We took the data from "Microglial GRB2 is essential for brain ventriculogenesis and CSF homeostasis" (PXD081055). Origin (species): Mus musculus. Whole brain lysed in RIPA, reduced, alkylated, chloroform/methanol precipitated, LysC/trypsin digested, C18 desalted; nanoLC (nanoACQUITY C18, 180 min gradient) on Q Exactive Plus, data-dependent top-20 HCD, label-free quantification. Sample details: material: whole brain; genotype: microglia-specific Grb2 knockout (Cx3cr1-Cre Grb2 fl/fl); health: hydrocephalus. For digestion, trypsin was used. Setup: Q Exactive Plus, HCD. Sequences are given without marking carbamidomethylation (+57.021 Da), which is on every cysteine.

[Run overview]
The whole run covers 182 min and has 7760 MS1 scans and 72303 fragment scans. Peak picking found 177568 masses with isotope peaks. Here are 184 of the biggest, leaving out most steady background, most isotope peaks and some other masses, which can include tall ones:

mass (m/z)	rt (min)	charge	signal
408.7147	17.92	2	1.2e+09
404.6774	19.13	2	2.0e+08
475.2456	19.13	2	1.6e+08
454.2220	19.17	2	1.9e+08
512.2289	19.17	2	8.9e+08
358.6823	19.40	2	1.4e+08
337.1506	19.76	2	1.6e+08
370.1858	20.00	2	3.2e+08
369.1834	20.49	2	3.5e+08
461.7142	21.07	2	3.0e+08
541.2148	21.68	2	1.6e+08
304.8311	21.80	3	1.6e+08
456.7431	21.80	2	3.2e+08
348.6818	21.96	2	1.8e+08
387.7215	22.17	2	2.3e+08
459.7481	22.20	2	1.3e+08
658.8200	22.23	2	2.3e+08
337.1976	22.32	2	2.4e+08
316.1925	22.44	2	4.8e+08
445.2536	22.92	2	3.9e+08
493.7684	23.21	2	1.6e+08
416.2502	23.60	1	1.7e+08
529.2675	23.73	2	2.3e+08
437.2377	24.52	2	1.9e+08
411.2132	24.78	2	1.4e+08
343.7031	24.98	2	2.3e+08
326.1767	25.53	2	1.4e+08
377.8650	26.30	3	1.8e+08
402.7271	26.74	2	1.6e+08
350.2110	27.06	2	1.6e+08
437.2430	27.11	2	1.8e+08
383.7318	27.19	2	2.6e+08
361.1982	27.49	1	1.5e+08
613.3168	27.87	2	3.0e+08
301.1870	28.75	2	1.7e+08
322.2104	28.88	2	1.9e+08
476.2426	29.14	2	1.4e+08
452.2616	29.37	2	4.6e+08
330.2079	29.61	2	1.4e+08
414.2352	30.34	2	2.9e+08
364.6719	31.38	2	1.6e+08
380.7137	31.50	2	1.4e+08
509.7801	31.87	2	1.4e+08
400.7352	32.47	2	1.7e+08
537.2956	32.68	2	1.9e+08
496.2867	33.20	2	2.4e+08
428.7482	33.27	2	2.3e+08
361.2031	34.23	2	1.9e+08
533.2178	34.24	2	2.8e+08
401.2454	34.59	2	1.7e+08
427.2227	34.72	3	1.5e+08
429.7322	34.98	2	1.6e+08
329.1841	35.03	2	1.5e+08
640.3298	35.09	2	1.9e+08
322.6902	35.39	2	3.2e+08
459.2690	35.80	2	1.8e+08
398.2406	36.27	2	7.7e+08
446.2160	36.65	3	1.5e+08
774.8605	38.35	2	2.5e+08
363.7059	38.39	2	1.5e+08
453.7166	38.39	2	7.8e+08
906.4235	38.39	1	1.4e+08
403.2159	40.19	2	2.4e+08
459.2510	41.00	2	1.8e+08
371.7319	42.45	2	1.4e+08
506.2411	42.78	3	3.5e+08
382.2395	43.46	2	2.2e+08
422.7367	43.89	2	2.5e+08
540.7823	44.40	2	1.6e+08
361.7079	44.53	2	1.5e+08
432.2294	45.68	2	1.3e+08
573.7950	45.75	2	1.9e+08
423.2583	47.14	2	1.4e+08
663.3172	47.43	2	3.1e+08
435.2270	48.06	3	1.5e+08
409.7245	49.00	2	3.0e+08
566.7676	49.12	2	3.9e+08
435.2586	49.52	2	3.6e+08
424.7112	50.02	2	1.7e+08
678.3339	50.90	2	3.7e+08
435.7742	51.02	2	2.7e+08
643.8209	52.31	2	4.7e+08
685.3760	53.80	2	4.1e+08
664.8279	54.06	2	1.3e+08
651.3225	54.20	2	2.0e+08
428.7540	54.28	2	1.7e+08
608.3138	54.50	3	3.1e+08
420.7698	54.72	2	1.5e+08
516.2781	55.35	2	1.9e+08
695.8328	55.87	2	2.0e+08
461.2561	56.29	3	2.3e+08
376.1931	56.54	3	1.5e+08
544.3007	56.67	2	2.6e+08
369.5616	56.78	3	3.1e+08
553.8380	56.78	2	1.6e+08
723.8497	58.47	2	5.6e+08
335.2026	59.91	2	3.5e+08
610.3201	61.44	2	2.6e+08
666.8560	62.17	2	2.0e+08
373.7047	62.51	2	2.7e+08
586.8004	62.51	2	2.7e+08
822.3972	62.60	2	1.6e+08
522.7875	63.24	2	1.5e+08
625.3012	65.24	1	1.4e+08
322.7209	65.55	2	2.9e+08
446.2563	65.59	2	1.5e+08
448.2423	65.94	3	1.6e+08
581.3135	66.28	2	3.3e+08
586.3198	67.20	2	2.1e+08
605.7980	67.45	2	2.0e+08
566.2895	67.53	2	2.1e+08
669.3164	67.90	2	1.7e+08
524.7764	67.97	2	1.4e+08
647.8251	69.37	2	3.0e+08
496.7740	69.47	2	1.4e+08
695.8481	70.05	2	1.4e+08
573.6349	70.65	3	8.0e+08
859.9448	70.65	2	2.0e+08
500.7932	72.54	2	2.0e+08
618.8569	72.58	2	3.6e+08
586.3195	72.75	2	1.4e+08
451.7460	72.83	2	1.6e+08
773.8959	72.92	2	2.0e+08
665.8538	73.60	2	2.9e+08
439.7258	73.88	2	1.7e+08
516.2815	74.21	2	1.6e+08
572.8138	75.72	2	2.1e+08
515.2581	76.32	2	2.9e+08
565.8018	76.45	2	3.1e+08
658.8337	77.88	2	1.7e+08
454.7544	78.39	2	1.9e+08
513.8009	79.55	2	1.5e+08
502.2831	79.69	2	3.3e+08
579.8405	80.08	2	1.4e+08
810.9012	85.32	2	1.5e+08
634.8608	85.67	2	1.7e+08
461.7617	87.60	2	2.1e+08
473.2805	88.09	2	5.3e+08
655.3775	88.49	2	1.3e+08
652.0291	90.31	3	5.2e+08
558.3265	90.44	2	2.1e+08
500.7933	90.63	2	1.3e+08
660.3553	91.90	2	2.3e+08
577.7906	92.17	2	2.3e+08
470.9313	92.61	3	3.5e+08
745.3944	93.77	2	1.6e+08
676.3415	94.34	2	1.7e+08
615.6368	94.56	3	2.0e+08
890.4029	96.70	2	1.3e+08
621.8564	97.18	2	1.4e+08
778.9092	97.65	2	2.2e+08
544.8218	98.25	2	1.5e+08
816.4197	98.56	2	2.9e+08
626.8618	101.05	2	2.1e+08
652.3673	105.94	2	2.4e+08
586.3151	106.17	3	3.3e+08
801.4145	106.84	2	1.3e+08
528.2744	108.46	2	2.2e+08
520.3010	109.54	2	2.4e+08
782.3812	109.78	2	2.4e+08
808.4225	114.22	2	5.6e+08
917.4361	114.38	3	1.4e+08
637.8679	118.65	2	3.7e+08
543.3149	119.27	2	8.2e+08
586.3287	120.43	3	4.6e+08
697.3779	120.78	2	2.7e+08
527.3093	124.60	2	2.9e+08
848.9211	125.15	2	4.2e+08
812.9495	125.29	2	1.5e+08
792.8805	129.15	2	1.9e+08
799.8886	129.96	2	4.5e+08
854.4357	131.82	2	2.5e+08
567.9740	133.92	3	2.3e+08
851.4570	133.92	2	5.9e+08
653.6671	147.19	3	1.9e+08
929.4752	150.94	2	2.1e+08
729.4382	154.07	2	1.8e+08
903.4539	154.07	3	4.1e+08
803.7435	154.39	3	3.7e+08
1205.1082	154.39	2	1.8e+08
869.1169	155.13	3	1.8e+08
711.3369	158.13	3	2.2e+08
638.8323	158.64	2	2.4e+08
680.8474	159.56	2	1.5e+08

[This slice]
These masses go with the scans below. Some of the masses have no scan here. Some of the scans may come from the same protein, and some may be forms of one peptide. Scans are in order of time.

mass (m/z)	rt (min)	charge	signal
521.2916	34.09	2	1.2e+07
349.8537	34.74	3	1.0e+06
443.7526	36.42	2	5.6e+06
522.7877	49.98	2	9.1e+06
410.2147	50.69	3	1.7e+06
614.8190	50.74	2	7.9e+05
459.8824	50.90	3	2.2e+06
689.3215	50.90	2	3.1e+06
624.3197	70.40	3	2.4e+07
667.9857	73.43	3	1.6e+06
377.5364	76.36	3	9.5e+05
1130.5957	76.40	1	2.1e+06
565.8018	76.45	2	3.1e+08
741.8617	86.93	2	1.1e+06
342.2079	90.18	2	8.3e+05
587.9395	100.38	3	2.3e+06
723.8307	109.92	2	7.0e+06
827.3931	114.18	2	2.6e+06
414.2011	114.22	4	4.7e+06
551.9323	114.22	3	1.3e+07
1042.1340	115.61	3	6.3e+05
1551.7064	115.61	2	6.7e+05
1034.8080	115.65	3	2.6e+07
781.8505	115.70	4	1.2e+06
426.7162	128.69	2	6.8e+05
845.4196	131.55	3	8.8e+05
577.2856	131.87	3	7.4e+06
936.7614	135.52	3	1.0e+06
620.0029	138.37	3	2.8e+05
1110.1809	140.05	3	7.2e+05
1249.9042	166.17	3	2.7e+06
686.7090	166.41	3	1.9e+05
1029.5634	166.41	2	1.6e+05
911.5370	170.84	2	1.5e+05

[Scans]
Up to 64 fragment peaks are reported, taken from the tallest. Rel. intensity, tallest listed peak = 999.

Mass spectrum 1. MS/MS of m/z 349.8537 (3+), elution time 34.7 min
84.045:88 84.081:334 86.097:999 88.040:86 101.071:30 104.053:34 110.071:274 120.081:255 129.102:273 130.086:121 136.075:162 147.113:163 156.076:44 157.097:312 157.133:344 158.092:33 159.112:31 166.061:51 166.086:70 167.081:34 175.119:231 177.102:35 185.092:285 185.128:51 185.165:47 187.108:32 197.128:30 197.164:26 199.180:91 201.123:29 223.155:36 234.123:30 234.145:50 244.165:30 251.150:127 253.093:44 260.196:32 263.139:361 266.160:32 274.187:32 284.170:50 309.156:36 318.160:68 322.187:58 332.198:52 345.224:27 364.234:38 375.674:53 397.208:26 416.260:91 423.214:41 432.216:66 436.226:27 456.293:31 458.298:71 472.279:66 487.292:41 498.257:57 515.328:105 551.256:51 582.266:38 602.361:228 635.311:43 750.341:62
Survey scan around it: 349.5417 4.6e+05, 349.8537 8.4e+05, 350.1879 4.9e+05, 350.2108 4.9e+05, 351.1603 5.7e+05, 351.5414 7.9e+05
Best candidate: AILDHTYSK (prob. 0.99)
From: Actin-like protein 6B (Actl6b, Q99MR0)
Annotated peaks: 84.081: imm(K-NH3), 86.097: imm(L/I), 88.040: imm(D), 110.071: imm(H), 129.102: y1-H2O, 130.086: y1-NH3, 136.075: imm(Y), 147.113: y1, 157.133: a2, 185.128: b2, 234.145: y2, 309.156: y5-H2O++, 318.160: y5++, 375.674: y6++, 397.208: y3, 423.214: y7-H2O++, 432.216: y7++, 498.257: y4, 635.311: y5, 750.341: y6

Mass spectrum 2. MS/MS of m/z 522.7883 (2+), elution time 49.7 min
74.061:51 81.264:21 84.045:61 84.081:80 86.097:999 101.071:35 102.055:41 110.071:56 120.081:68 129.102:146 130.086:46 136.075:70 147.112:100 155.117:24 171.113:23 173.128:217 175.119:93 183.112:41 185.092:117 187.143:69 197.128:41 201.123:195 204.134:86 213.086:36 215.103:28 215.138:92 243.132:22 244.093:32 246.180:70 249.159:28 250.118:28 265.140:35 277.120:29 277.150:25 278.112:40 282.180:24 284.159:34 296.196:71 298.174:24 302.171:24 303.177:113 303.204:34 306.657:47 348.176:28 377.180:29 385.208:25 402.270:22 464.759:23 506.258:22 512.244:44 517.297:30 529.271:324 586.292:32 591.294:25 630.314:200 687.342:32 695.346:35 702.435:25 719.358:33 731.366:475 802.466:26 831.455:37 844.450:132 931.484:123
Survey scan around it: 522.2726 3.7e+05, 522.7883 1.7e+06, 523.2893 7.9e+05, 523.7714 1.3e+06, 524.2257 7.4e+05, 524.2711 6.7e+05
Best candidate: LSITTPEQR (prob. 0.99)
From: Coxsackievirus and adenovirus receptor homolog (Cxadr, P97792)
Annotated peaks: 74.061: imm(T), 84.045: imm(E-H2O), 86.097: imm(L/I), 101.071: imm(Q), 102.055: imm(E), 173.128: a2, 175.119: y1, 183.112: b2-H2O, 187.143: int(IT-CO), 197.128: int(IT-H2O), 201.123: b2, 215.138: int(IT), 265.140: y4++, 284.159: int(SIT-H2O), 296.196: b3-H2O, 302.171: int(SIT), 303.177: y2, 306.657: y5-H2O++, 512.244: y4-NH3, 529.271: y4, 630.314: y5, 731.366: y6, 844.450: y7, 931.484: y8

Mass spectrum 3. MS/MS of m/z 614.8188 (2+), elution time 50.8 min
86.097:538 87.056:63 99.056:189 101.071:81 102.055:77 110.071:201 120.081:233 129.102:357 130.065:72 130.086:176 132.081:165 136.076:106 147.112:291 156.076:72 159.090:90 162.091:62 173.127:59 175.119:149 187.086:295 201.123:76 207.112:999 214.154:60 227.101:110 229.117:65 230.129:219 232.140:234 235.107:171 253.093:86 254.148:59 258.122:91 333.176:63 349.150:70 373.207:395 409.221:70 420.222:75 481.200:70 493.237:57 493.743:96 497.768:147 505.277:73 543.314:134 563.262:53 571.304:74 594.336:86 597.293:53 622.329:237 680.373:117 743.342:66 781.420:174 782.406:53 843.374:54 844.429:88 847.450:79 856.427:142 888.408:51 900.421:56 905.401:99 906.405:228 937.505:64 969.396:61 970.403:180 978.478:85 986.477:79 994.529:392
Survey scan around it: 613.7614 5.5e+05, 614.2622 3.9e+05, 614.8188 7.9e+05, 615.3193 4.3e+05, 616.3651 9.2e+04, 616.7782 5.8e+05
Best candidate: SFGGVTHGLPEK (prob. 0.99)
From: Very long-chain specific acyl-CoA dehydrogenase, mitochondrial (Acadvl, P50544)
Annotated peaks: 86.097: imm(L/I), 102.055: imm(E), 110.071: imm(H), 120.081: imm(F), 129.102: y1-H2O, 130.086: y1-NH3, 147.112: y1, 173.127: int(VT-CO), 201.123: int(VT), 207.112: a2, 227.101: int(PE), 235.107: b2, 349.150: b4, 373.207: y3, 409.221: int(THGL), 497.768: y10++, 543.314: y5, 571.304: y11++, 680.373: y6, 743.342: b8, 781.420: y7, 856.427: b9, 937.505: y9, 994.529: y10

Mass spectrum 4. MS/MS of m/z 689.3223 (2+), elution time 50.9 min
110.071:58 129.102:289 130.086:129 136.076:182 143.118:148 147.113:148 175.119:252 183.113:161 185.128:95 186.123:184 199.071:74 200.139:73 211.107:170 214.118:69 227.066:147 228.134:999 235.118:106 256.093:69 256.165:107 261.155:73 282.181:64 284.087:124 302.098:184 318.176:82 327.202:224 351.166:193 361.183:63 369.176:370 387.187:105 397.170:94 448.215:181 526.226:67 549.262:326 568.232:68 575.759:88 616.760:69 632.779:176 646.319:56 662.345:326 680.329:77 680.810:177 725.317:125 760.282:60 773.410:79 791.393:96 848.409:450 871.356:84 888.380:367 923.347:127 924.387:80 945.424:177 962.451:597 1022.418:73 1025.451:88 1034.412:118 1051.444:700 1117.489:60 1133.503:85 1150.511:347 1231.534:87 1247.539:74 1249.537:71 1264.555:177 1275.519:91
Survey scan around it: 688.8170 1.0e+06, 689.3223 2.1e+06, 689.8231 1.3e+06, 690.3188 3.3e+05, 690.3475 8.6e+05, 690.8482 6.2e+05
Best candidate: INVYYNEAAGNK with a sodium ion in place of a proton (+21.982 Da) (unlocalised) (prob. 0.90)
From: Tubulin beta-2A chain (Tubb2a, Q7TMM9)
Annotated peaks: 129.102: y1-H2O, 130.086: y1-NH3, 136.076: imm(Y), 147.113: y1, 186.123: int(NV-CO), 200.139: a2, 211.107: b2-NH3, 214.118: int(NV), 228.134: b2, 261.155: y2, 318.176: y3, 327.202: b3, 526.226: y9++, 575.759: y10++, 632.779: y11++, 680.810: precursor-NH3++, 725.317: y7, 871.356: y8-NH3, 888.380: y8, 1034.412: y9-NH3, 1051.444: y9, 1117.489: b10, 1150.511: y10, 1231.534: b11, 1247.539: y11-NH3, 1264.555: y11

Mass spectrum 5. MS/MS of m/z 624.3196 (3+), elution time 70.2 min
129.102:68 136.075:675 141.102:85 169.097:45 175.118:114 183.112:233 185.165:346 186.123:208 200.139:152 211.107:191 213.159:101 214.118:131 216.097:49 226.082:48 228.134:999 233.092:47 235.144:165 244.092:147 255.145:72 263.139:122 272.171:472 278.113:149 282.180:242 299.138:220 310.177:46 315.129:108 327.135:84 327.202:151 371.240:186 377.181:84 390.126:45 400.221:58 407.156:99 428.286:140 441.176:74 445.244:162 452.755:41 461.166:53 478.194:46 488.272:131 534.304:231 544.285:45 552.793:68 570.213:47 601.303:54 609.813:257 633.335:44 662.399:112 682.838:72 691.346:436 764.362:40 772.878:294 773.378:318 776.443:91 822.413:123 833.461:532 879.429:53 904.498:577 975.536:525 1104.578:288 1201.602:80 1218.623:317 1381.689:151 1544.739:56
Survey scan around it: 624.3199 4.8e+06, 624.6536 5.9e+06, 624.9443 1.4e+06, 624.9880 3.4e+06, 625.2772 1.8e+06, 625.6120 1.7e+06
Compared with scan 4, the neutral mass is about 493.31 Da heavier. Recurring here: that scan's b2 and b3. Moved by the same mass, divided by the ion's charge: scan 4's y7 to 1218.623 (y11 here), y8 to 1381.689 (y12 here), y9 to 1544.739 (y13 here), y9++ to 772.878 (y13++ here), y10++ to 822.413 (y14++ here).
Best candidate: INVYYNEAAGNKYVPR (prob. 0.99)
From: Tubulin beta-2A chain (Tubb2a, Q7TMM9)
Annotated peaks: 136.075: imm(Y), 175.118: y1, 186.123: y3++, 200.139: a2, 211.107: b2-NH3, 214.118: int(NV), 216.097: int(NE-CO), 226.082: int(NE-H2O), 228.134: b2, 235.144: int(VY-CO), 244.092: int(NE), 255.145: y2-NH3, 263.139: int(VY), 272.171: y2, 278.113: int(YN), 299.138: int(YY-CO), 310.177: b3-NH3, 315.129: int(NEA), 327.135: int(YY), 327.202: b3, 371.240: y3, 377.181: int(NVY), 407.156: int(YNE), 441.176: int(YYN), 452.755: y8++, 478.194: int(YNEA), 488.272: y9++, 534.304: y4, 544.285: y10-NH3++, 552.793: y10++, 601.303: y11-NH3++, 609.813: y11++, 662.399: y5, 682.838: y12-NH3++, 691.346: y12++, 764.362: y13-NH3++, 772.878: y13++, 773.378: y13++ 13C, 776.443: y6, 822.413: y14++, 833.461: y7, 879.429: y15++, 904.498: y8, 975.536: y9, 1104.578: y10, 1201.602: y11-NH3, 1218.623: y11, 1381.689: y12, 1544.739: y13

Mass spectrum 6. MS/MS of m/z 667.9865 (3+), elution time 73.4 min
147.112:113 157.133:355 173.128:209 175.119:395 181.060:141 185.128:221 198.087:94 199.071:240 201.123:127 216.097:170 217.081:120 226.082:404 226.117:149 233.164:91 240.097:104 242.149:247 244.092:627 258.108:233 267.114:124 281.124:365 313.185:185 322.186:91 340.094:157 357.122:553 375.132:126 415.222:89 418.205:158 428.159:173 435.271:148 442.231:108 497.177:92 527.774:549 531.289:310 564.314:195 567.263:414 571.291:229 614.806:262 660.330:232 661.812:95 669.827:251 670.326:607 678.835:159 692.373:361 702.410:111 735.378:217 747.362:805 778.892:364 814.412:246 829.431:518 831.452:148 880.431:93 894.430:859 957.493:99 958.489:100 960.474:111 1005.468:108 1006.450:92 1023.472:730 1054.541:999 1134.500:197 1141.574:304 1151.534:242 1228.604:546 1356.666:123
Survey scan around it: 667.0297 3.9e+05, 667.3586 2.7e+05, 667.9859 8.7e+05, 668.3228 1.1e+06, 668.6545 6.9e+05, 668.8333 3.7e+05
Best candidate: ENMASLQSSPQHQELFR (prob. 0.99)
From: Very long-chain specific acyl-CoA dehydrogenase, mitochondrial (Acadvl, P50544)
Annotated peaks: 173.128: int(SL-CO), 175.119: y1, 201.123: int(SL), 216.097: a2, 226.082: b2-H2O, 226.117: int(PQ), 240.097: int(QE-H2O), 242.149: int(LQ), 244.092: b2, 258.108: int(QE), 322.186: y2, 357.122: b3-H2O, 375.132: b3, 415.222: y6++, 428.159: b4-H2O, 435.271: y3, 527.774: y8++, 564.314: y4, 571.291: y9++, 614.806: y10++, 669.827: y11-H2O++, 670.326: y11-NH3++, 678.835: y11++, 692.373: y5, 735.378: y12++, 778.892: y13++, 814.412: y14++, 829.431: y6, 957.493: y7, 958.489: y7 13C, 1054.541: y8, 1141.574: y9, 1228.604: y10, 1356.666: y11

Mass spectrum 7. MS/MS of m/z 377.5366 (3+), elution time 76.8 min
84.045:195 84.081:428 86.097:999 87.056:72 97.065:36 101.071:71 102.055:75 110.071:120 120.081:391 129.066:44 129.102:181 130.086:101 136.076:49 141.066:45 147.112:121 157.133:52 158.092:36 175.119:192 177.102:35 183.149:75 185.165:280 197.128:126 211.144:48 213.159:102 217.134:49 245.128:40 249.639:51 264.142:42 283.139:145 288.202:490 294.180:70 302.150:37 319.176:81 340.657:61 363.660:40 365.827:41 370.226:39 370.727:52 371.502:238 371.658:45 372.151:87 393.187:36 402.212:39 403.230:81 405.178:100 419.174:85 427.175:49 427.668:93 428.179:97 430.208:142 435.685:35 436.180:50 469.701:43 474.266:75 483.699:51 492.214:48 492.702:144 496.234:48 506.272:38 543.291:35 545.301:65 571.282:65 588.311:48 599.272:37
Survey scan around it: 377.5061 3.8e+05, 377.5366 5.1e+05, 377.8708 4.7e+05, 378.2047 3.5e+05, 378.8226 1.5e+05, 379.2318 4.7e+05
Best candidate: FPGQLNADLR (prob. 0.99)
From: Tubulin beta-2A chain (Tubb2a, Q7TMM9) (or a close relative)
Annotated peaks: 84.045: imm(Q-NH3), 86.097: imm(L/I), 87.056: imm(N), 101.071: imm(Q), 120.081: imm(F), 158.092: y1-NH3, 175.119: y1, 217.134: a2, 245.128: b2, 283.139: int(PGQ), 288.202: y2, 302.150: b3, 402.212: a4, 403.230: y3, 430.208: b4, 474.266: y4, 543.291: b5, 571.282: y5-NH3, 588.311: y5

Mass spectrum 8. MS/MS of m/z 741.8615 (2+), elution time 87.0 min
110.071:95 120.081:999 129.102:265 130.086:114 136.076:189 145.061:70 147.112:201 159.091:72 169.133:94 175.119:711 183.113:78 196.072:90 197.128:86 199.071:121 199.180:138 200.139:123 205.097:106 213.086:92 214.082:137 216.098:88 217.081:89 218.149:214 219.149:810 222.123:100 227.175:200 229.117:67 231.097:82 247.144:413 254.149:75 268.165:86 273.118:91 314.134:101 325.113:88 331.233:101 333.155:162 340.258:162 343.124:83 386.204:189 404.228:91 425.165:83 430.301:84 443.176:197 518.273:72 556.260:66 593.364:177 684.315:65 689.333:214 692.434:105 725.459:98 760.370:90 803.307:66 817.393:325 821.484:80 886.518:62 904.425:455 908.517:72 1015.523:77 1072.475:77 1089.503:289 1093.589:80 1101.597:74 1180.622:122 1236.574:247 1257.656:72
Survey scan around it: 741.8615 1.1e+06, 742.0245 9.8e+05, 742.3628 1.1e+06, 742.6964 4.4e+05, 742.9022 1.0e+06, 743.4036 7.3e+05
Best candidate: FVFGQSGAGNNWAK (prob. 0.99)
From: Tubulin beta-2A chain (Tubb2a, Q7TMM9) (or a close relative)
Annotated peaks: 120.081: imm(F), 129.102: y1-H2O, 130.086: y1-NH3, 145.061: int(SG), 147.112: y1, 159.091: imm(W), 200.139: y2-H2O, 205.097: int(FG), 216.098: int(QS), 218.149: y2, 219.149: a2, 247.144: b2, 273.118: int(GQS), 333.155: int(FGQ), 404.228: y3, 518.273: y4, 689.333: y6, 760.370: y7, 817.393: y8, 904.425: y9, 1072.475: y11-NH3, 1089.503: y11, 1236.574: y12

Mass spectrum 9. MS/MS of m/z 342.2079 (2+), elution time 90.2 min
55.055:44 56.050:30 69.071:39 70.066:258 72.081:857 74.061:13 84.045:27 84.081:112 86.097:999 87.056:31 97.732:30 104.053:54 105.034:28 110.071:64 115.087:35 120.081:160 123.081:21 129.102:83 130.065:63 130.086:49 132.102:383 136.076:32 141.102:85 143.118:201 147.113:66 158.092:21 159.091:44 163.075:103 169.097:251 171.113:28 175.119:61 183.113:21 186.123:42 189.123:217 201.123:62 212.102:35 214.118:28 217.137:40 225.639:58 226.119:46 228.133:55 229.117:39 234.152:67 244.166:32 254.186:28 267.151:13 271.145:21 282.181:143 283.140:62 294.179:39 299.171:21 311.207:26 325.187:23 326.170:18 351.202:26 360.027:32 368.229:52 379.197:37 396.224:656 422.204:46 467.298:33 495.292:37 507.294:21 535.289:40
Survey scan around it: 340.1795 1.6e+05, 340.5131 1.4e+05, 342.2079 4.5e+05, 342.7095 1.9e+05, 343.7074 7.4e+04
Best candidate: APLGTPK (prob. 0.40); alternatively PAGTIPK (prob. 0.30); alternatively anything else (prob. 0.30)
From: Condensin complex subunit 2 (Ncaph, Q8C156), if the peptide is right
Annotated peaks (top candidate): 70.066: imm(P), 74.061: imm(T), 84.081: imm(K-NH3), 86.097: imm(L/I), 129.102: y1-H2O, 130.086: y1-NH3, 141.102: a2, 147.113: y1, 169.097: b2, 244.166: y2, 254.186: a3, 282.181: b3

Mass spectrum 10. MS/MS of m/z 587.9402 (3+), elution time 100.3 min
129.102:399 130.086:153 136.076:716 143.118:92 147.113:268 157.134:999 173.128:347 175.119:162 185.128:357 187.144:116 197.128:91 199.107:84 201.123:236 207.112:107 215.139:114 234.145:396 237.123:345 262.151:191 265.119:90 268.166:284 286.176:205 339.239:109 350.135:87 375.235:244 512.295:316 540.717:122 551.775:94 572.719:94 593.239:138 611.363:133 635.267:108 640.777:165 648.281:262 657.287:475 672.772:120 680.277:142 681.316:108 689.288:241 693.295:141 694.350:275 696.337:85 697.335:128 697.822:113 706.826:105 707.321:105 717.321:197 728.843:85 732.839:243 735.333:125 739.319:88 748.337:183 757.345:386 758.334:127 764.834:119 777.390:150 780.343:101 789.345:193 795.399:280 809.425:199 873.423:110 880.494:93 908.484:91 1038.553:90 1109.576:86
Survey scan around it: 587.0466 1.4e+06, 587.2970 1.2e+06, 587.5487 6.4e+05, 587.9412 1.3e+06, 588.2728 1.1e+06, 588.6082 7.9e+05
Best candidate: ALTVPELTQQM[+15.9949]FDSK, carrying a potassium ion in place of a proton (+37.956 Da) at an undetermined site (prob. 0.40); alternatively anything else (prob. 0.60)
From: Tubulin beta-2A chain (Tubb2a, Q7TMM9) (or a close relative), if the peptide is right
Annotated peaks: 129.102: y1-H2O, 130.086: y1-NH3, 147.113: y1, 157.134: a2, 185.128: b2, 234.145: y2, 268.166: b3-H2O, 286.176: b3, 689.288: y11++, 757.345: y13-CH4SO++, 780.343: y13-H2O++, 789.345: y13++

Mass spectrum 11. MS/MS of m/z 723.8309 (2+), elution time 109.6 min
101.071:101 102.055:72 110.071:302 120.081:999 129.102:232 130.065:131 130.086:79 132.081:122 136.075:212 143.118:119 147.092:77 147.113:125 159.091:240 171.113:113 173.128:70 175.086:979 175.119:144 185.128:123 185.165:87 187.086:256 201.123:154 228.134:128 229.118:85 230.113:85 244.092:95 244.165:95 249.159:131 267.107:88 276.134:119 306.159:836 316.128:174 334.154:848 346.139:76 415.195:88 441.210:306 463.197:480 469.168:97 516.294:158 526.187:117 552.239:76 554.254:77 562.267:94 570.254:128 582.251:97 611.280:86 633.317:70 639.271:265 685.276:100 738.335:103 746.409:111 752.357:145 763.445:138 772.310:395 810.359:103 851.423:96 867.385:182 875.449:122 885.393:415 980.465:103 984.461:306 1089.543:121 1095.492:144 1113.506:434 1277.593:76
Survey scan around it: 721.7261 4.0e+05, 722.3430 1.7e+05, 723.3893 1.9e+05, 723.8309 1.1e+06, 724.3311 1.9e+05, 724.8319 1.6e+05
Best candidate: FWEVISDEHGID (prob. 0.99)
From: Tubulin beta-2A chain (Tubb2a, Q7TMM9) (or a close relative)
Annotated peaks: 102.055: imm(E), 110.071: imm(H), 120.081: imm(F), 143.118: int(GI-CO), 159.091: imm(W), 171.113: int(GI), 173.128: int(IS-CO), 201.123: int(IS), 229.118: y2-H2O, 267.107: int(EH), 306.159: a2, 316.128: int(WE), 334.154: b2, 415.195: int(WEV), 441.210: y4, 463.197: b3, 469.168: int(SDEH), 552.239: y5-H2O, 562.267: b4, 570.254: y5, 685.276: y6, 772.310: y7, 867.385: y8-H2O, 885.393: y8, 984.461: y9, 1095.492: y10-H2O, 1113.506: y10

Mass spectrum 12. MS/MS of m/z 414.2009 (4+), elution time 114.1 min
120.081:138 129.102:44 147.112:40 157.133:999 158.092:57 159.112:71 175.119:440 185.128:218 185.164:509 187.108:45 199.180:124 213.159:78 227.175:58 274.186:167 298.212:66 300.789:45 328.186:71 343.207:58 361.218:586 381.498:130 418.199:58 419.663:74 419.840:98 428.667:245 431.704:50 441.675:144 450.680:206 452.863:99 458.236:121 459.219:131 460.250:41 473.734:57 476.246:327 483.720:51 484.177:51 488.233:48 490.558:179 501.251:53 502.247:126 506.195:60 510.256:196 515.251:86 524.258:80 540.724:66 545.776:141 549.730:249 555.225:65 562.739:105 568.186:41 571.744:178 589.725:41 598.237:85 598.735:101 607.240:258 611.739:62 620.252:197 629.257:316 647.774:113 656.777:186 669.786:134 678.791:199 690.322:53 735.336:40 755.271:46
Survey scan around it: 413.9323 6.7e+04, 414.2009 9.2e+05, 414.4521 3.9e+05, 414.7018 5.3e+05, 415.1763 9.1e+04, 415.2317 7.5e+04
Best candidate: AILVDLEPGTMDSVR with a calcium ion in place of two protons (+37.947 Da) (unlocalised) (prob. 0.90)
From: Tubulin beta-2A chain (Tubb2a, Q7TMM9) (or a close relative)
Annotated peaks: 157.133: a2, 158.092: y1-NH3, 159.112: int(SV-CO), 175.119: y1, 185.128: b2, 185.164: int(LV-CO), 187.108: int(SV), 199.180: int(IL-CO), 213.159: int(LV), 227.175: int(IL), 274.186: y2, 298.212: b3, 343.207: y3-H2O, 361.218: y3, 431.704: y8++, 458.236: y4-H2O, 459.219: y4-NH3, 476.246: y4, 620.252: y11-H2O++, 629.257: y11++, 669.786: y12-H2O++, 678.791: y12++, 690.322: y6-H2O, 735.336: y13++

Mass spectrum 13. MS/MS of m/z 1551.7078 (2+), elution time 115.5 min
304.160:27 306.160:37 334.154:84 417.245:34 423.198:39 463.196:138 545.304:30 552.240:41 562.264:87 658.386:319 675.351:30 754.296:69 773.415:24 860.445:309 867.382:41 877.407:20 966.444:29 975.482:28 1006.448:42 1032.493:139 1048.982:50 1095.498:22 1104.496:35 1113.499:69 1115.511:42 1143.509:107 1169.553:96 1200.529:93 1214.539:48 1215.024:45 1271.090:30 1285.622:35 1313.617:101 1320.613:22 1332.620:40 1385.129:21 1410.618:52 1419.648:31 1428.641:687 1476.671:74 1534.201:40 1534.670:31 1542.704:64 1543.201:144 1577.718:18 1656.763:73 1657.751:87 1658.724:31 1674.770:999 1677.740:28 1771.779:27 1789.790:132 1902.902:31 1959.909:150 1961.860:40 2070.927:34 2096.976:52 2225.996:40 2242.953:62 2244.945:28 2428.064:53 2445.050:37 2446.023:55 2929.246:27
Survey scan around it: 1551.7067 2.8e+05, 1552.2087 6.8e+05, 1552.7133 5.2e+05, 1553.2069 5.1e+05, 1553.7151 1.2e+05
Compared with scan 11, the neutral mass is about 1655.75 Da heavier. Recurring here: scan 11's b2, b3 and b4. Shifted by that mass: scan 11's y4 to 2096.976 (y19 here), y5 to 2225.996 (y20 here), y7 to 2428.064 (y22 here).
Best candidate: FWEVISDEHGIDPTGSYHGDSDLQLER (prob. 0.99)
From: Tubulin beta-2A chain (Tubb2a, Q7TMM9) (or a close relative)
Annotated peaks: 304.160: y2, 306.160: a2, 334.154: b2, 417.245: y3, 423.198: int(HGID), 463.196: b3, 545.304: y4, 562.264: b4, 658.386: y5, 675.351: b5, 773.415: y6, 860.445: y7, 877.407: b7, 975.482: y8, 1006.448: b8, 1032.493: y9, 1048.982: y19++, 1104.496: y20-H2O++, 1113.499: y20++, 1115.511: a9, 1143.509: b9, 1169.553: y10, 1200.529: b10, 1214.539: y22++, 1271.090: y23++, 1285.622: a11, 1313.617: b11, 1320.613: y24++, 1332.620: y11, 1385.129: y25++, 1410.618: b12-H2O, 1419.648: y12, 1428.641: b12, 1476.671: y13, 1542.704: precursor-H2O++, 1543.201: precursor-NH3++, 1577.718: y14, 1656.763: y15-H2O, 1657.751: y15-NH3, 1674.770: y15, 1771.779: y16-H2O, 1789.790: y16, 1902.902: y17, 1959.909: y18, 2070.927: b18, 2096.976: y19, 2225.996: y20, 2242.953: b20, 2428.064: y22, 2445.050: b22

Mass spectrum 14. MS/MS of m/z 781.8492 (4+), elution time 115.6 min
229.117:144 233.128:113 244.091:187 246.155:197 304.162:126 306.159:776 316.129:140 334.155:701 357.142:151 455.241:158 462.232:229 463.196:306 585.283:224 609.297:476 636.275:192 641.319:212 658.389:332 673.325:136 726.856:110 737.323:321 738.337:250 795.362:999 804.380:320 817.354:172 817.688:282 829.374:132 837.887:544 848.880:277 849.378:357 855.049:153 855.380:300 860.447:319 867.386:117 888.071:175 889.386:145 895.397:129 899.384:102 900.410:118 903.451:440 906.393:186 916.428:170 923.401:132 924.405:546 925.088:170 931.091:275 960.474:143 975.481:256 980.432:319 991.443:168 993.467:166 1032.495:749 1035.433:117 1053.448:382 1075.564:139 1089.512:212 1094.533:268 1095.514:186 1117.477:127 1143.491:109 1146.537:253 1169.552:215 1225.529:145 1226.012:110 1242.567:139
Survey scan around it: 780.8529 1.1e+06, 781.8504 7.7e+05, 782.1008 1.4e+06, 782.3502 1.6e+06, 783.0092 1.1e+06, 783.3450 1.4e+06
Relative to scan 13, the neutral mass is about 21.97 Da heavier. Shared peaks include scan 13's b2, b3, y2, y5, y7, y8, y9 and y10. Shifted by that mass, divided by the ion's charge: scan 13's y22++ to 1225.529.
Best candidate: FWEVISDEHGIDPTGSYHGDSDLQLER with a sodium ion in place of a proton (+21.982 Da); the site is not settled (prob. 0.90)
From: Tubulin beta-2A chain (Tubb2a, Q7TMM9) (or a close relative)
Annotated peaks: 304.162: y2, 306.159: a2, 334.155: b2, 463.196: b3, 585.283: y10++, 658.389: y5, 817.354: y22+++, 817.688: y22+++ 13C, 829.374: y15-NH3++, 837.887: y15++, 855.049: y23+++, 855.380: y23+++ 13C, 860.447: y7, 888.071: y24+++, 906.393: y16++, 931.091: y25+++, 975.481: y8, 991.443: y18++, 1032.495: y9, 1169.552: y10, 1225.529: y22++

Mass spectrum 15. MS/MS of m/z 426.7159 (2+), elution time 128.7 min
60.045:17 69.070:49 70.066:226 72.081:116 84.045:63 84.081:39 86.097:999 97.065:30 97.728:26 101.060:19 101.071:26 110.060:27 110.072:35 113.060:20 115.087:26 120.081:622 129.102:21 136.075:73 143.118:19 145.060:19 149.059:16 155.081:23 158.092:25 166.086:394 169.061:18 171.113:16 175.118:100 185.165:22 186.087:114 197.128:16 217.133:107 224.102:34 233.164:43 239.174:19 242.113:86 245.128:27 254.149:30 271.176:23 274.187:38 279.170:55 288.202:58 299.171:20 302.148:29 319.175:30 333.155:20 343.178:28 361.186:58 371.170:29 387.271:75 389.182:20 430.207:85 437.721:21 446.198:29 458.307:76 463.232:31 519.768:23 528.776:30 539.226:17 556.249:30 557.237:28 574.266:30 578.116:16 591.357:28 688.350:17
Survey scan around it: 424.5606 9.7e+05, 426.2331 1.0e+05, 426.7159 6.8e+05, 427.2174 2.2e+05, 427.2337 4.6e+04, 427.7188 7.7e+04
Best candidate: SGPFGQIF (prob. 0.50); alternatively SGPFGQLF (prob. 0.50)
From: Tubulin beta-2A chain (Tubb2a, Q7TMM9) (or a close relative)
Annotated peaks (top candidate): 60.045: a1, 70.066: imm(P), 84.045: imm(Q-NH3), 86.097: imm(L/I), 101.071: imm(Q), 120.081: imm(F), 145.060: b2, 155.081: int(GP), 158.092: int(GQ-CO), 166.086: y1, 186.087: int(GQ), 217.133: int(PF-CO), 224.102: b3-H2O, 242.113: b3, 245.128: int(PF), 279.170: y2, 299.171: int(GQI), 302.148: int(GPF), 333.155: int(FGQ), 361.186: a4, 371.170: b4-H2O, 389.182: b4, 430.207: int(PFGQ), 446.198: b5, 556.249: b6-H2O, 557.237: b6-NH3, 574.266: b6

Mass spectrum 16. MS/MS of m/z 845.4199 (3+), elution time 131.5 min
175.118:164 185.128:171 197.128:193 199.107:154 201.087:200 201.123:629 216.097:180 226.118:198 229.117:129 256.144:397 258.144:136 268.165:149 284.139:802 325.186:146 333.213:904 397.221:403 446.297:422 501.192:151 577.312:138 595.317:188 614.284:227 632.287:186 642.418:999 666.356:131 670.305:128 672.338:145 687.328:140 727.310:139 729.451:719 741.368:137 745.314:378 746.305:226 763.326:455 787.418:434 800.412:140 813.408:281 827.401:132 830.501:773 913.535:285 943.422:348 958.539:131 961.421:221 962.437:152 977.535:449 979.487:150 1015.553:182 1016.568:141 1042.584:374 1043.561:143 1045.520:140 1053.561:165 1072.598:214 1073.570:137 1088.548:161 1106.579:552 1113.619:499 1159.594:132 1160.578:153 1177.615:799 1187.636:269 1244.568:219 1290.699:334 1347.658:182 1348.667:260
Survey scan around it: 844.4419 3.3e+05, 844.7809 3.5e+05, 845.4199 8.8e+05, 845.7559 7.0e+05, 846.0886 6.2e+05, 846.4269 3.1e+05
Best candidate: LSDSQTMPTPWLAEM[+15.9949]TSPVISVK (prob. 0.99)
From: Coxsackievirus and adenovirus receptor homolog (Cxadr, P97792)
Annotated peaks: 185.128: int(LA), 197.128: int(PV), 199.107: int(PT), 201.087: int(AE), 201.123: b2, 216.097: int(SQ), 256.144: int(PW-CO), 284.139: int(PW), 333.213: y3, 397.221: int(PWL), 446.297: y4, 614.284: b6-H2O, 632.287: b6, 642.418: y6, 666.356: int(PTPWLA), 729.451: y7, 745.314: b7-H2O, 746.305: b7-NH3, 763.326: b7, 787.418: y14++, 830.501: y8, 913.535: y9-CH4SO, 943.422: b9-H2O, 961.421: b9, 977.535: y9, 1042.584: y10-CH4SO, 1106.579: y10, 1113.619: y11-CH4SO, 1159.594: y11-H2O, 1160.578: y11-NH3, 1177.615: y11, 1244.568: b11, 1290.699: y12

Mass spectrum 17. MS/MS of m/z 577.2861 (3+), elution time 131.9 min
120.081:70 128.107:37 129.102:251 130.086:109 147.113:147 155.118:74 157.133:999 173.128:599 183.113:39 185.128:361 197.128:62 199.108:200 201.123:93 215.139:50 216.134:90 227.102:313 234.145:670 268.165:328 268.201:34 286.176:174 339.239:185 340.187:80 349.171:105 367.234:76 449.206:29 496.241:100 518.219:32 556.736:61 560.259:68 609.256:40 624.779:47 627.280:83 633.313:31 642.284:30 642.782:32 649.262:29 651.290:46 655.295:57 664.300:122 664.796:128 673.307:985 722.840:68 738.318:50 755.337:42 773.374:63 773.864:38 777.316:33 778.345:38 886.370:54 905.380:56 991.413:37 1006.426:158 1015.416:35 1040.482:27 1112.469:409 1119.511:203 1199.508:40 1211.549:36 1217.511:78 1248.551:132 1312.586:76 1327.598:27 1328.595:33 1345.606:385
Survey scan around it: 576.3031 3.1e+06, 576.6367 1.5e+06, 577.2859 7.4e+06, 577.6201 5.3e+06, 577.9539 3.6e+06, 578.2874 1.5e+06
Best candidate: no reliable match

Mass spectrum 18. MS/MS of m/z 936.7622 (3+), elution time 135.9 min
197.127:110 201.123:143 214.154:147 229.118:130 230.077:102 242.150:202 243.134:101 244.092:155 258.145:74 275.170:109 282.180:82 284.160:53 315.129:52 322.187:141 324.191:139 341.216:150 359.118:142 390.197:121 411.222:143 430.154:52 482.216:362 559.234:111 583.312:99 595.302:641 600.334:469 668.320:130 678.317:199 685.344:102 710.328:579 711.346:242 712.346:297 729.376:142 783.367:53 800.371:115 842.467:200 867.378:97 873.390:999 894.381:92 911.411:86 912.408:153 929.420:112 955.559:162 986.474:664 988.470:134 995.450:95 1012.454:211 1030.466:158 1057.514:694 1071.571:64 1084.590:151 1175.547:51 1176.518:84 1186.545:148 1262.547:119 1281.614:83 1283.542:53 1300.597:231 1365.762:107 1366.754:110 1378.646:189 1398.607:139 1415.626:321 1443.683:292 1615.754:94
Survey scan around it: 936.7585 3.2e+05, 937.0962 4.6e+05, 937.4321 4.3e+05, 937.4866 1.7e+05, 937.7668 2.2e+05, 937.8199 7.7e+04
Best candidate: QLVENTDETYSIDNEALYDICFR (prob. 0.99)
From: Tubulin beta-2A chain (Tubb2a, Q7TMM9)
Annotated peaks: 201.123: int(SI), 214.154: a2, 229.118: int(VE), 230.077: int(DN), 242.150: b2, 244.092: int(EN), 315.129: int(NEA), 322.187: y2, 324.191: b3-NH3, 341.216: b3, 359.118: int(DNE), 430.154: int(DNEA), 482.216: y3, 595.302: y4, 668.320: b6-NH3, 685.344: b6, 710.328: y5, 800.371: b7, 873.390: y6, 911.411: b8-H2O, 929.420: b8, 986.474: y7, 1012.454: b9-H2O, 1030.466: b9, 1057.514: y8, 1186.545: y9, 1262.547: b11-H2O, 1300.597: y10, 1398.607: y11-NH3, 1415.626: y11

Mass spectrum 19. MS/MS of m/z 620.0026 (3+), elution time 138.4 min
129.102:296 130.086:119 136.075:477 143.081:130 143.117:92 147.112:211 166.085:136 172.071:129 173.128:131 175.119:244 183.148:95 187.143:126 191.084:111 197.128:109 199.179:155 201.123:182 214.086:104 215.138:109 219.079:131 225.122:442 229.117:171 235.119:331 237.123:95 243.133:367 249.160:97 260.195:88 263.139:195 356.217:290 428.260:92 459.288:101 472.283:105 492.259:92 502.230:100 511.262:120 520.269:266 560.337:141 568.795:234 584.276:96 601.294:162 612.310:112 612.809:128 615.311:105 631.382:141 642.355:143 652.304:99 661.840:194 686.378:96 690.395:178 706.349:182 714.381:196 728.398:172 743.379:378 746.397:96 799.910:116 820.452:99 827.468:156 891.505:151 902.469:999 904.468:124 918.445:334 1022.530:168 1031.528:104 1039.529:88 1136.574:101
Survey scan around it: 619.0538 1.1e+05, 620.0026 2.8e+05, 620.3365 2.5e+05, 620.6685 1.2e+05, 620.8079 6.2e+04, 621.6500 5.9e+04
Best candidate: VPEFQLLIGDDATAQLK (prob. 0.99)
From: Mannose-6-phosphate isomerase (Mpi, Q924M7)
Annotated peaks: 129.102: y1-H2O, 130.086: y1-NH3, 147.112: y1, 197.128: b2, 260.195: y2, 459.288: y4, 560.337: y5, 584.276: b5-NH3, 601.294: b5, 631.382: y6, 686.378: a6, 714.381: b6, 728.398: y7-H2O, 746.397: y7, 827.468: b7, 918.445: y9, 1031.528: y10

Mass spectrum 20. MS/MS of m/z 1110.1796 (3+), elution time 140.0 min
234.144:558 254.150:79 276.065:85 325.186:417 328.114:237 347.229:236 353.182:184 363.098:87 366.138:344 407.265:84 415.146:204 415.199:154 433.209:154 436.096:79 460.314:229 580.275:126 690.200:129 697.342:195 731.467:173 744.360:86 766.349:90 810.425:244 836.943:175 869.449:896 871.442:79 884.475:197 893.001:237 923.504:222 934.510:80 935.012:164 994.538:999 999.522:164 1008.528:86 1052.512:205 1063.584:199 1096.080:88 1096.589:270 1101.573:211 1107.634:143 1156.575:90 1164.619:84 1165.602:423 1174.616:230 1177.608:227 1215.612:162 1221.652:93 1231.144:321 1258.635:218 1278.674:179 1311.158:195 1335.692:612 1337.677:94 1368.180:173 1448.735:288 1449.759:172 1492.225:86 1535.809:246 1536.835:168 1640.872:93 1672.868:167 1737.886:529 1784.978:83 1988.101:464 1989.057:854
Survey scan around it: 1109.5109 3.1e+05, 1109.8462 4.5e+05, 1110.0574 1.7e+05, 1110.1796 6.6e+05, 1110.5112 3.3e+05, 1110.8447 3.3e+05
Best candidate: ESESCDCLQGFQ[+0.9840]LTHSLGGGTGSGMGTLLISK (prob. 0.80); alternatively ESESCDCLQ[+0.9840]GFQLTHSLGGGTGSGMGTLLISK (prob. 0.10)
From: Tubulin beta-2A chain (Tubb2a, Q7TMM9) (or a close relative)
Annotated peaks (top candidate): 234.144: y2, 328.114: b3-H2O, 347.229: y3, 363.098: int(SCD), 415.146: b4-H2O, 436.096: int(CDC), 460.314: y4, 690.200: b6-H2O, 731.467: y7, 836.943: y18++, 999.522: y21-H2O++, 1008.528: y21++, 1063.584: y11, 1101.573: y23-H2O++, 1165.602: y24-H2O++, 1221.652: y13, 1231.144: y25++, 1278.674: y14, 1311.158: y26++, 1335.692: y15, 1535.809: y17, 1672.868: y18

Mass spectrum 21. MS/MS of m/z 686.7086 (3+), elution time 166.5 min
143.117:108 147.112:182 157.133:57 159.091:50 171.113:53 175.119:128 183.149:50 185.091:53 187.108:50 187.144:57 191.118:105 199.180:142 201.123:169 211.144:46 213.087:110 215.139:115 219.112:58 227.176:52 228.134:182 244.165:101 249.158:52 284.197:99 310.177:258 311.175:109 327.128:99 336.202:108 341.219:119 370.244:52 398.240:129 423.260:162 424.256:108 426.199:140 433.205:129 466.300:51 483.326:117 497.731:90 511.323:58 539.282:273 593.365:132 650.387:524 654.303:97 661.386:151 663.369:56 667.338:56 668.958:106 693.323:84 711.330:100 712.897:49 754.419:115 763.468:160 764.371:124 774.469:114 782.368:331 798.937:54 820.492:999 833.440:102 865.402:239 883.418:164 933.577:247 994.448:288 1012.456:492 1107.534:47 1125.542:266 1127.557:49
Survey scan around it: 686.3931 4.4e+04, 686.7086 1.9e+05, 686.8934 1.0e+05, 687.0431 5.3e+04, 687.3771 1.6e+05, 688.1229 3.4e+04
Best candidate: DPGGVLDGATELLGLGGLLYK (prob. 0.95)
From: Zinc finger MYM-type protein 3 (Zmym3, Q9JLM4)
Annotated peaks: 143.117: int(LG-CO), 147.112: y1, 171.113: int(LG), 185.091: a2, 199.180: int(LL-CO), 213.087: b2, 227.176: int(LL), 228.134: int(GLG), 284.197: int(LLG), 310.177: y2, 327.128: b4, 341.219: int(LGLG), 423.260: y3, 424.256: int(PGGVL), 426.199: b5, 539.282: b6, 593.365: y5, 650.387: y6, 654.303: b7, 693.323: b8-H2O, 711.330: b8, 763.468: y7, 782.368: b9, 820.492: y8, 865.402: b10-H2O, 883.418: b10, 933.577: y9, 994.448: b11-H2O, 1012.456: b11, 1107.534: b12-H2O, 1125.542: b12

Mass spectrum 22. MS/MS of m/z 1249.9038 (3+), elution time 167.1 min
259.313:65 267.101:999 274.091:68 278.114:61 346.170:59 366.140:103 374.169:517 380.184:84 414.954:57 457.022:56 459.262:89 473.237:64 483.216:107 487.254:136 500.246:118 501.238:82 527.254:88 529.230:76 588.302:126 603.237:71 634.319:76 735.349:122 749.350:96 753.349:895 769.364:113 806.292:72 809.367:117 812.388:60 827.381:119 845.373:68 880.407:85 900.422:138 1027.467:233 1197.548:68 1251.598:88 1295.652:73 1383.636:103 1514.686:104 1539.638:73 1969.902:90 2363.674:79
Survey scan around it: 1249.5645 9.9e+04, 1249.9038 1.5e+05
Best candidate: none found

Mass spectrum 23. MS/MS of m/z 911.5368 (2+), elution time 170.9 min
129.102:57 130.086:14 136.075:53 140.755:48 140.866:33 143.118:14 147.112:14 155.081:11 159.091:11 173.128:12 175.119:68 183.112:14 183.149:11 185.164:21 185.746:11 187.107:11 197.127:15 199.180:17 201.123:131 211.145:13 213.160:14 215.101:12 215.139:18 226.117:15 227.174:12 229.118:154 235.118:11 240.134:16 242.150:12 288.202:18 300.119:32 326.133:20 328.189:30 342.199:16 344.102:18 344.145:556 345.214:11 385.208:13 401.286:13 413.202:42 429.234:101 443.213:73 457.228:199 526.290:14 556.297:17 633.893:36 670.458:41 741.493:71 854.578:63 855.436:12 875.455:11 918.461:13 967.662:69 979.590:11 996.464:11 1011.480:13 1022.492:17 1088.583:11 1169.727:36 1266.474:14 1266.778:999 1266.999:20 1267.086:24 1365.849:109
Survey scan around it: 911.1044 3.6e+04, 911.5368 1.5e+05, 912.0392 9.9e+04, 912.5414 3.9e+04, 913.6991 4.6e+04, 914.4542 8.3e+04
Best candidate: DLDIVPSDIIAGLVLLR (prob. 0.99)
From: Diacylglycerol lipase-alpha (Dagla, Q6WQJ1)
Annotated peaks: 175.119: y1, 185.164: int(IV-CO), 197.127: int(VP), 199.180: int(II-CO), 201.123: a2, 213.160: int(IV), 227.174: int(II), 229.118: b2, 242.150: int(IAG), 288.202: y2, 300.119: int(PSD), 326.133: b3-H2O, 328.189: int(DIV), 342.199: int(LDI), 344.145: b3, 401.286: y3, 413.202: int(PSDI), 429.234: a4, 457.228: b4, 526.290: int(PSDII), 556.297: b5, 633.893: y12++, 670.458: y6, 741.493: y7, 854.578: y8, 967.662: y9, 1169.727: y11, 1266.778: y12, 1365.849: y13

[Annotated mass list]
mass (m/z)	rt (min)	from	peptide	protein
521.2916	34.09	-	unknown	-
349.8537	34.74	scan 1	AILDHTYSK	Actl6b
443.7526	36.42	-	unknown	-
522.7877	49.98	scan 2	LSITTPEQR	Cxadr
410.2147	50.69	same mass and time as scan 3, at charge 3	SFGGVTHGLPEK	Acadvl
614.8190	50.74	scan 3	SFGGVTHGLPEK	Acadvl
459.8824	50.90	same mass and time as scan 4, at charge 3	INVYYNEAAGNK with a sodium ion in place of a proton (+21.982 Da) (unlocalised)	Tubb2a
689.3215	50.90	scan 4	INVYYNEAAGNK plus a sodium ion in place of a proton (+21.982 Da), site not determined	Tubb2a
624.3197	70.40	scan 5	INVYYNEAAGNKYVPR	Tubb2a
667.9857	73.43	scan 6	ENMASLQSSPQHQELFR	Acadvl
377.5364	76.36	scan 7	FPGQLNADLR	Tubb2a (or a close relative)
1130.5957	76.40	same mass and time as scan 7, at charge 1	FPGQLNADLR	Tubb2a (or a close relative)
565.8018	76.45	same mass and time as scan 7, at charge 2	FPGQLNADLR	Tubb2a (or a close relative)
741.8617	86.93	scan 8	FVFGQSGAGNNWAK	Tubb2a (or a close relative)
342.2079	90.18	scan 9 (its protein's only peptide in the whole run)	APLGTPK (only a guess)	Ncaph, if the peptide is right (rests on one peptide)
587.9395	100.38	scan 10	ALTVPELTQQM[+15.9949]FDSK, carrying a potassium ion in place of a proton (+37.956 Da) at an undetermined site (only a guess)	Tubb2a (or a close relative), if the peptide is right
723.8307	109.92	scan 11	FWEVISDEHGID	Tubb2a (or a close relative)
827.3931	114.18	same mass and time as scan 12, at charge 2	AILVDLEPGTMDSVR + a calcium ion in place of two protons (+37.947 Da) (site open)	Tubb2a (or a close relative)
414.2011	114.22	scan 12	AILVDLEPGTMDSVR, carrying a calcium ion in place of two protons (+37.947 Da) at an undetermined site	Tubb2a (or a close relative)
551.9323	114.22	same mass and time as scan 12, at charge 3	AILVDLEPGTMDSVR with a calcium ion in place of two protons (+37.947 Da) (unlocalised)	Tubb2a (or a close relative)
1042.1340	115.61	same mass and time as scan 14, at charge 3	FWEVISDEHGIDPTGSYHGDSDLQLER + a sodium ion in place of a proton (+21.982 Da) (site open)	Tubb2a (or a close relative)
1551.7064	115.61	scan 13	FWEVISDEHGIDPTGSYHGDSDLQLER	Tubb2a (or a close relative)
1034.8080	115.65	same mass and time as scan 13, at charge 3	FWEVISDEHGIDPTGSYHGDSDLQLER	Tubb2a (or a close relative)
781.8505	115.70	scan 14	FWEVISDEHGIDPTGSYHGDSDLQLER plus a sodium ion in place of a proton (+21.982 Da), site not determined	Tubb2a (or a close relative)
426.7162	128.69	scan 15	SGPFGQIF (I or L uncertain)	Tubb2a (or a close relative)
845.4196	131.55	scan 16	LSDSQTMPTPWLAEM[+15.9949]TSPVISVK	Cxadr
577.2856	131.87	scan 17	unknown	-
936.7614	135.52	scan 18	QLVENTDETYSIDNEALYDICFR	Tubb2a
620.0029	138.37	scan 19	VPEFQLLIGDDATAQLK	Mpi
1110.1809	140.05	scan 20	ESESCDCLQGFQ[+0.9840]LTHSLGGGTGSGMGTLLISK (site uncertain)	Tubb2a (or a close relative)
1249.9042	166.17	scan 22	unknown	-
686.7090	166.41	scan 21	DPGGVLDGATELLGLGGLLYK	Zmym3
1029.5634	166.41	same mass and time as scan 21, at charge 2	DPGGVLDGATELLGLGGLLYK	Zmym3
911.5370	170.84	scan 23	DLDIVPSDIIAGLVLLR	Dagla

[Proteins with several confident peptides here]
- Scans 2 and 16: 2 peptides of Coxsackievirus and adenovirus receptor homolog (Cxadr, P97792). These scans cover residues 20-28 and 178-200 of its 365 residues.
- Scans 3 and 6: 2 peptides of Very long-chain specific acyl-CoA dehydrogenase, mitochondrial (Acadvl, P50544). These scans cover residues 288-299 and 617-633 of its 656 residues.
- Scans 4, 5, 7, 8, 11, 12, 13, 14, 15, 18 and 20: 10 peptides of Tubulin beta-2A chain (Tubb2a, Q7TMM9). These scans cover residues 20-85, 90-103, 123-154, 191-213 and 242-251 of its 445 residues. 7 of the peptides could also come from a close relative. Scan 10 may belong here too.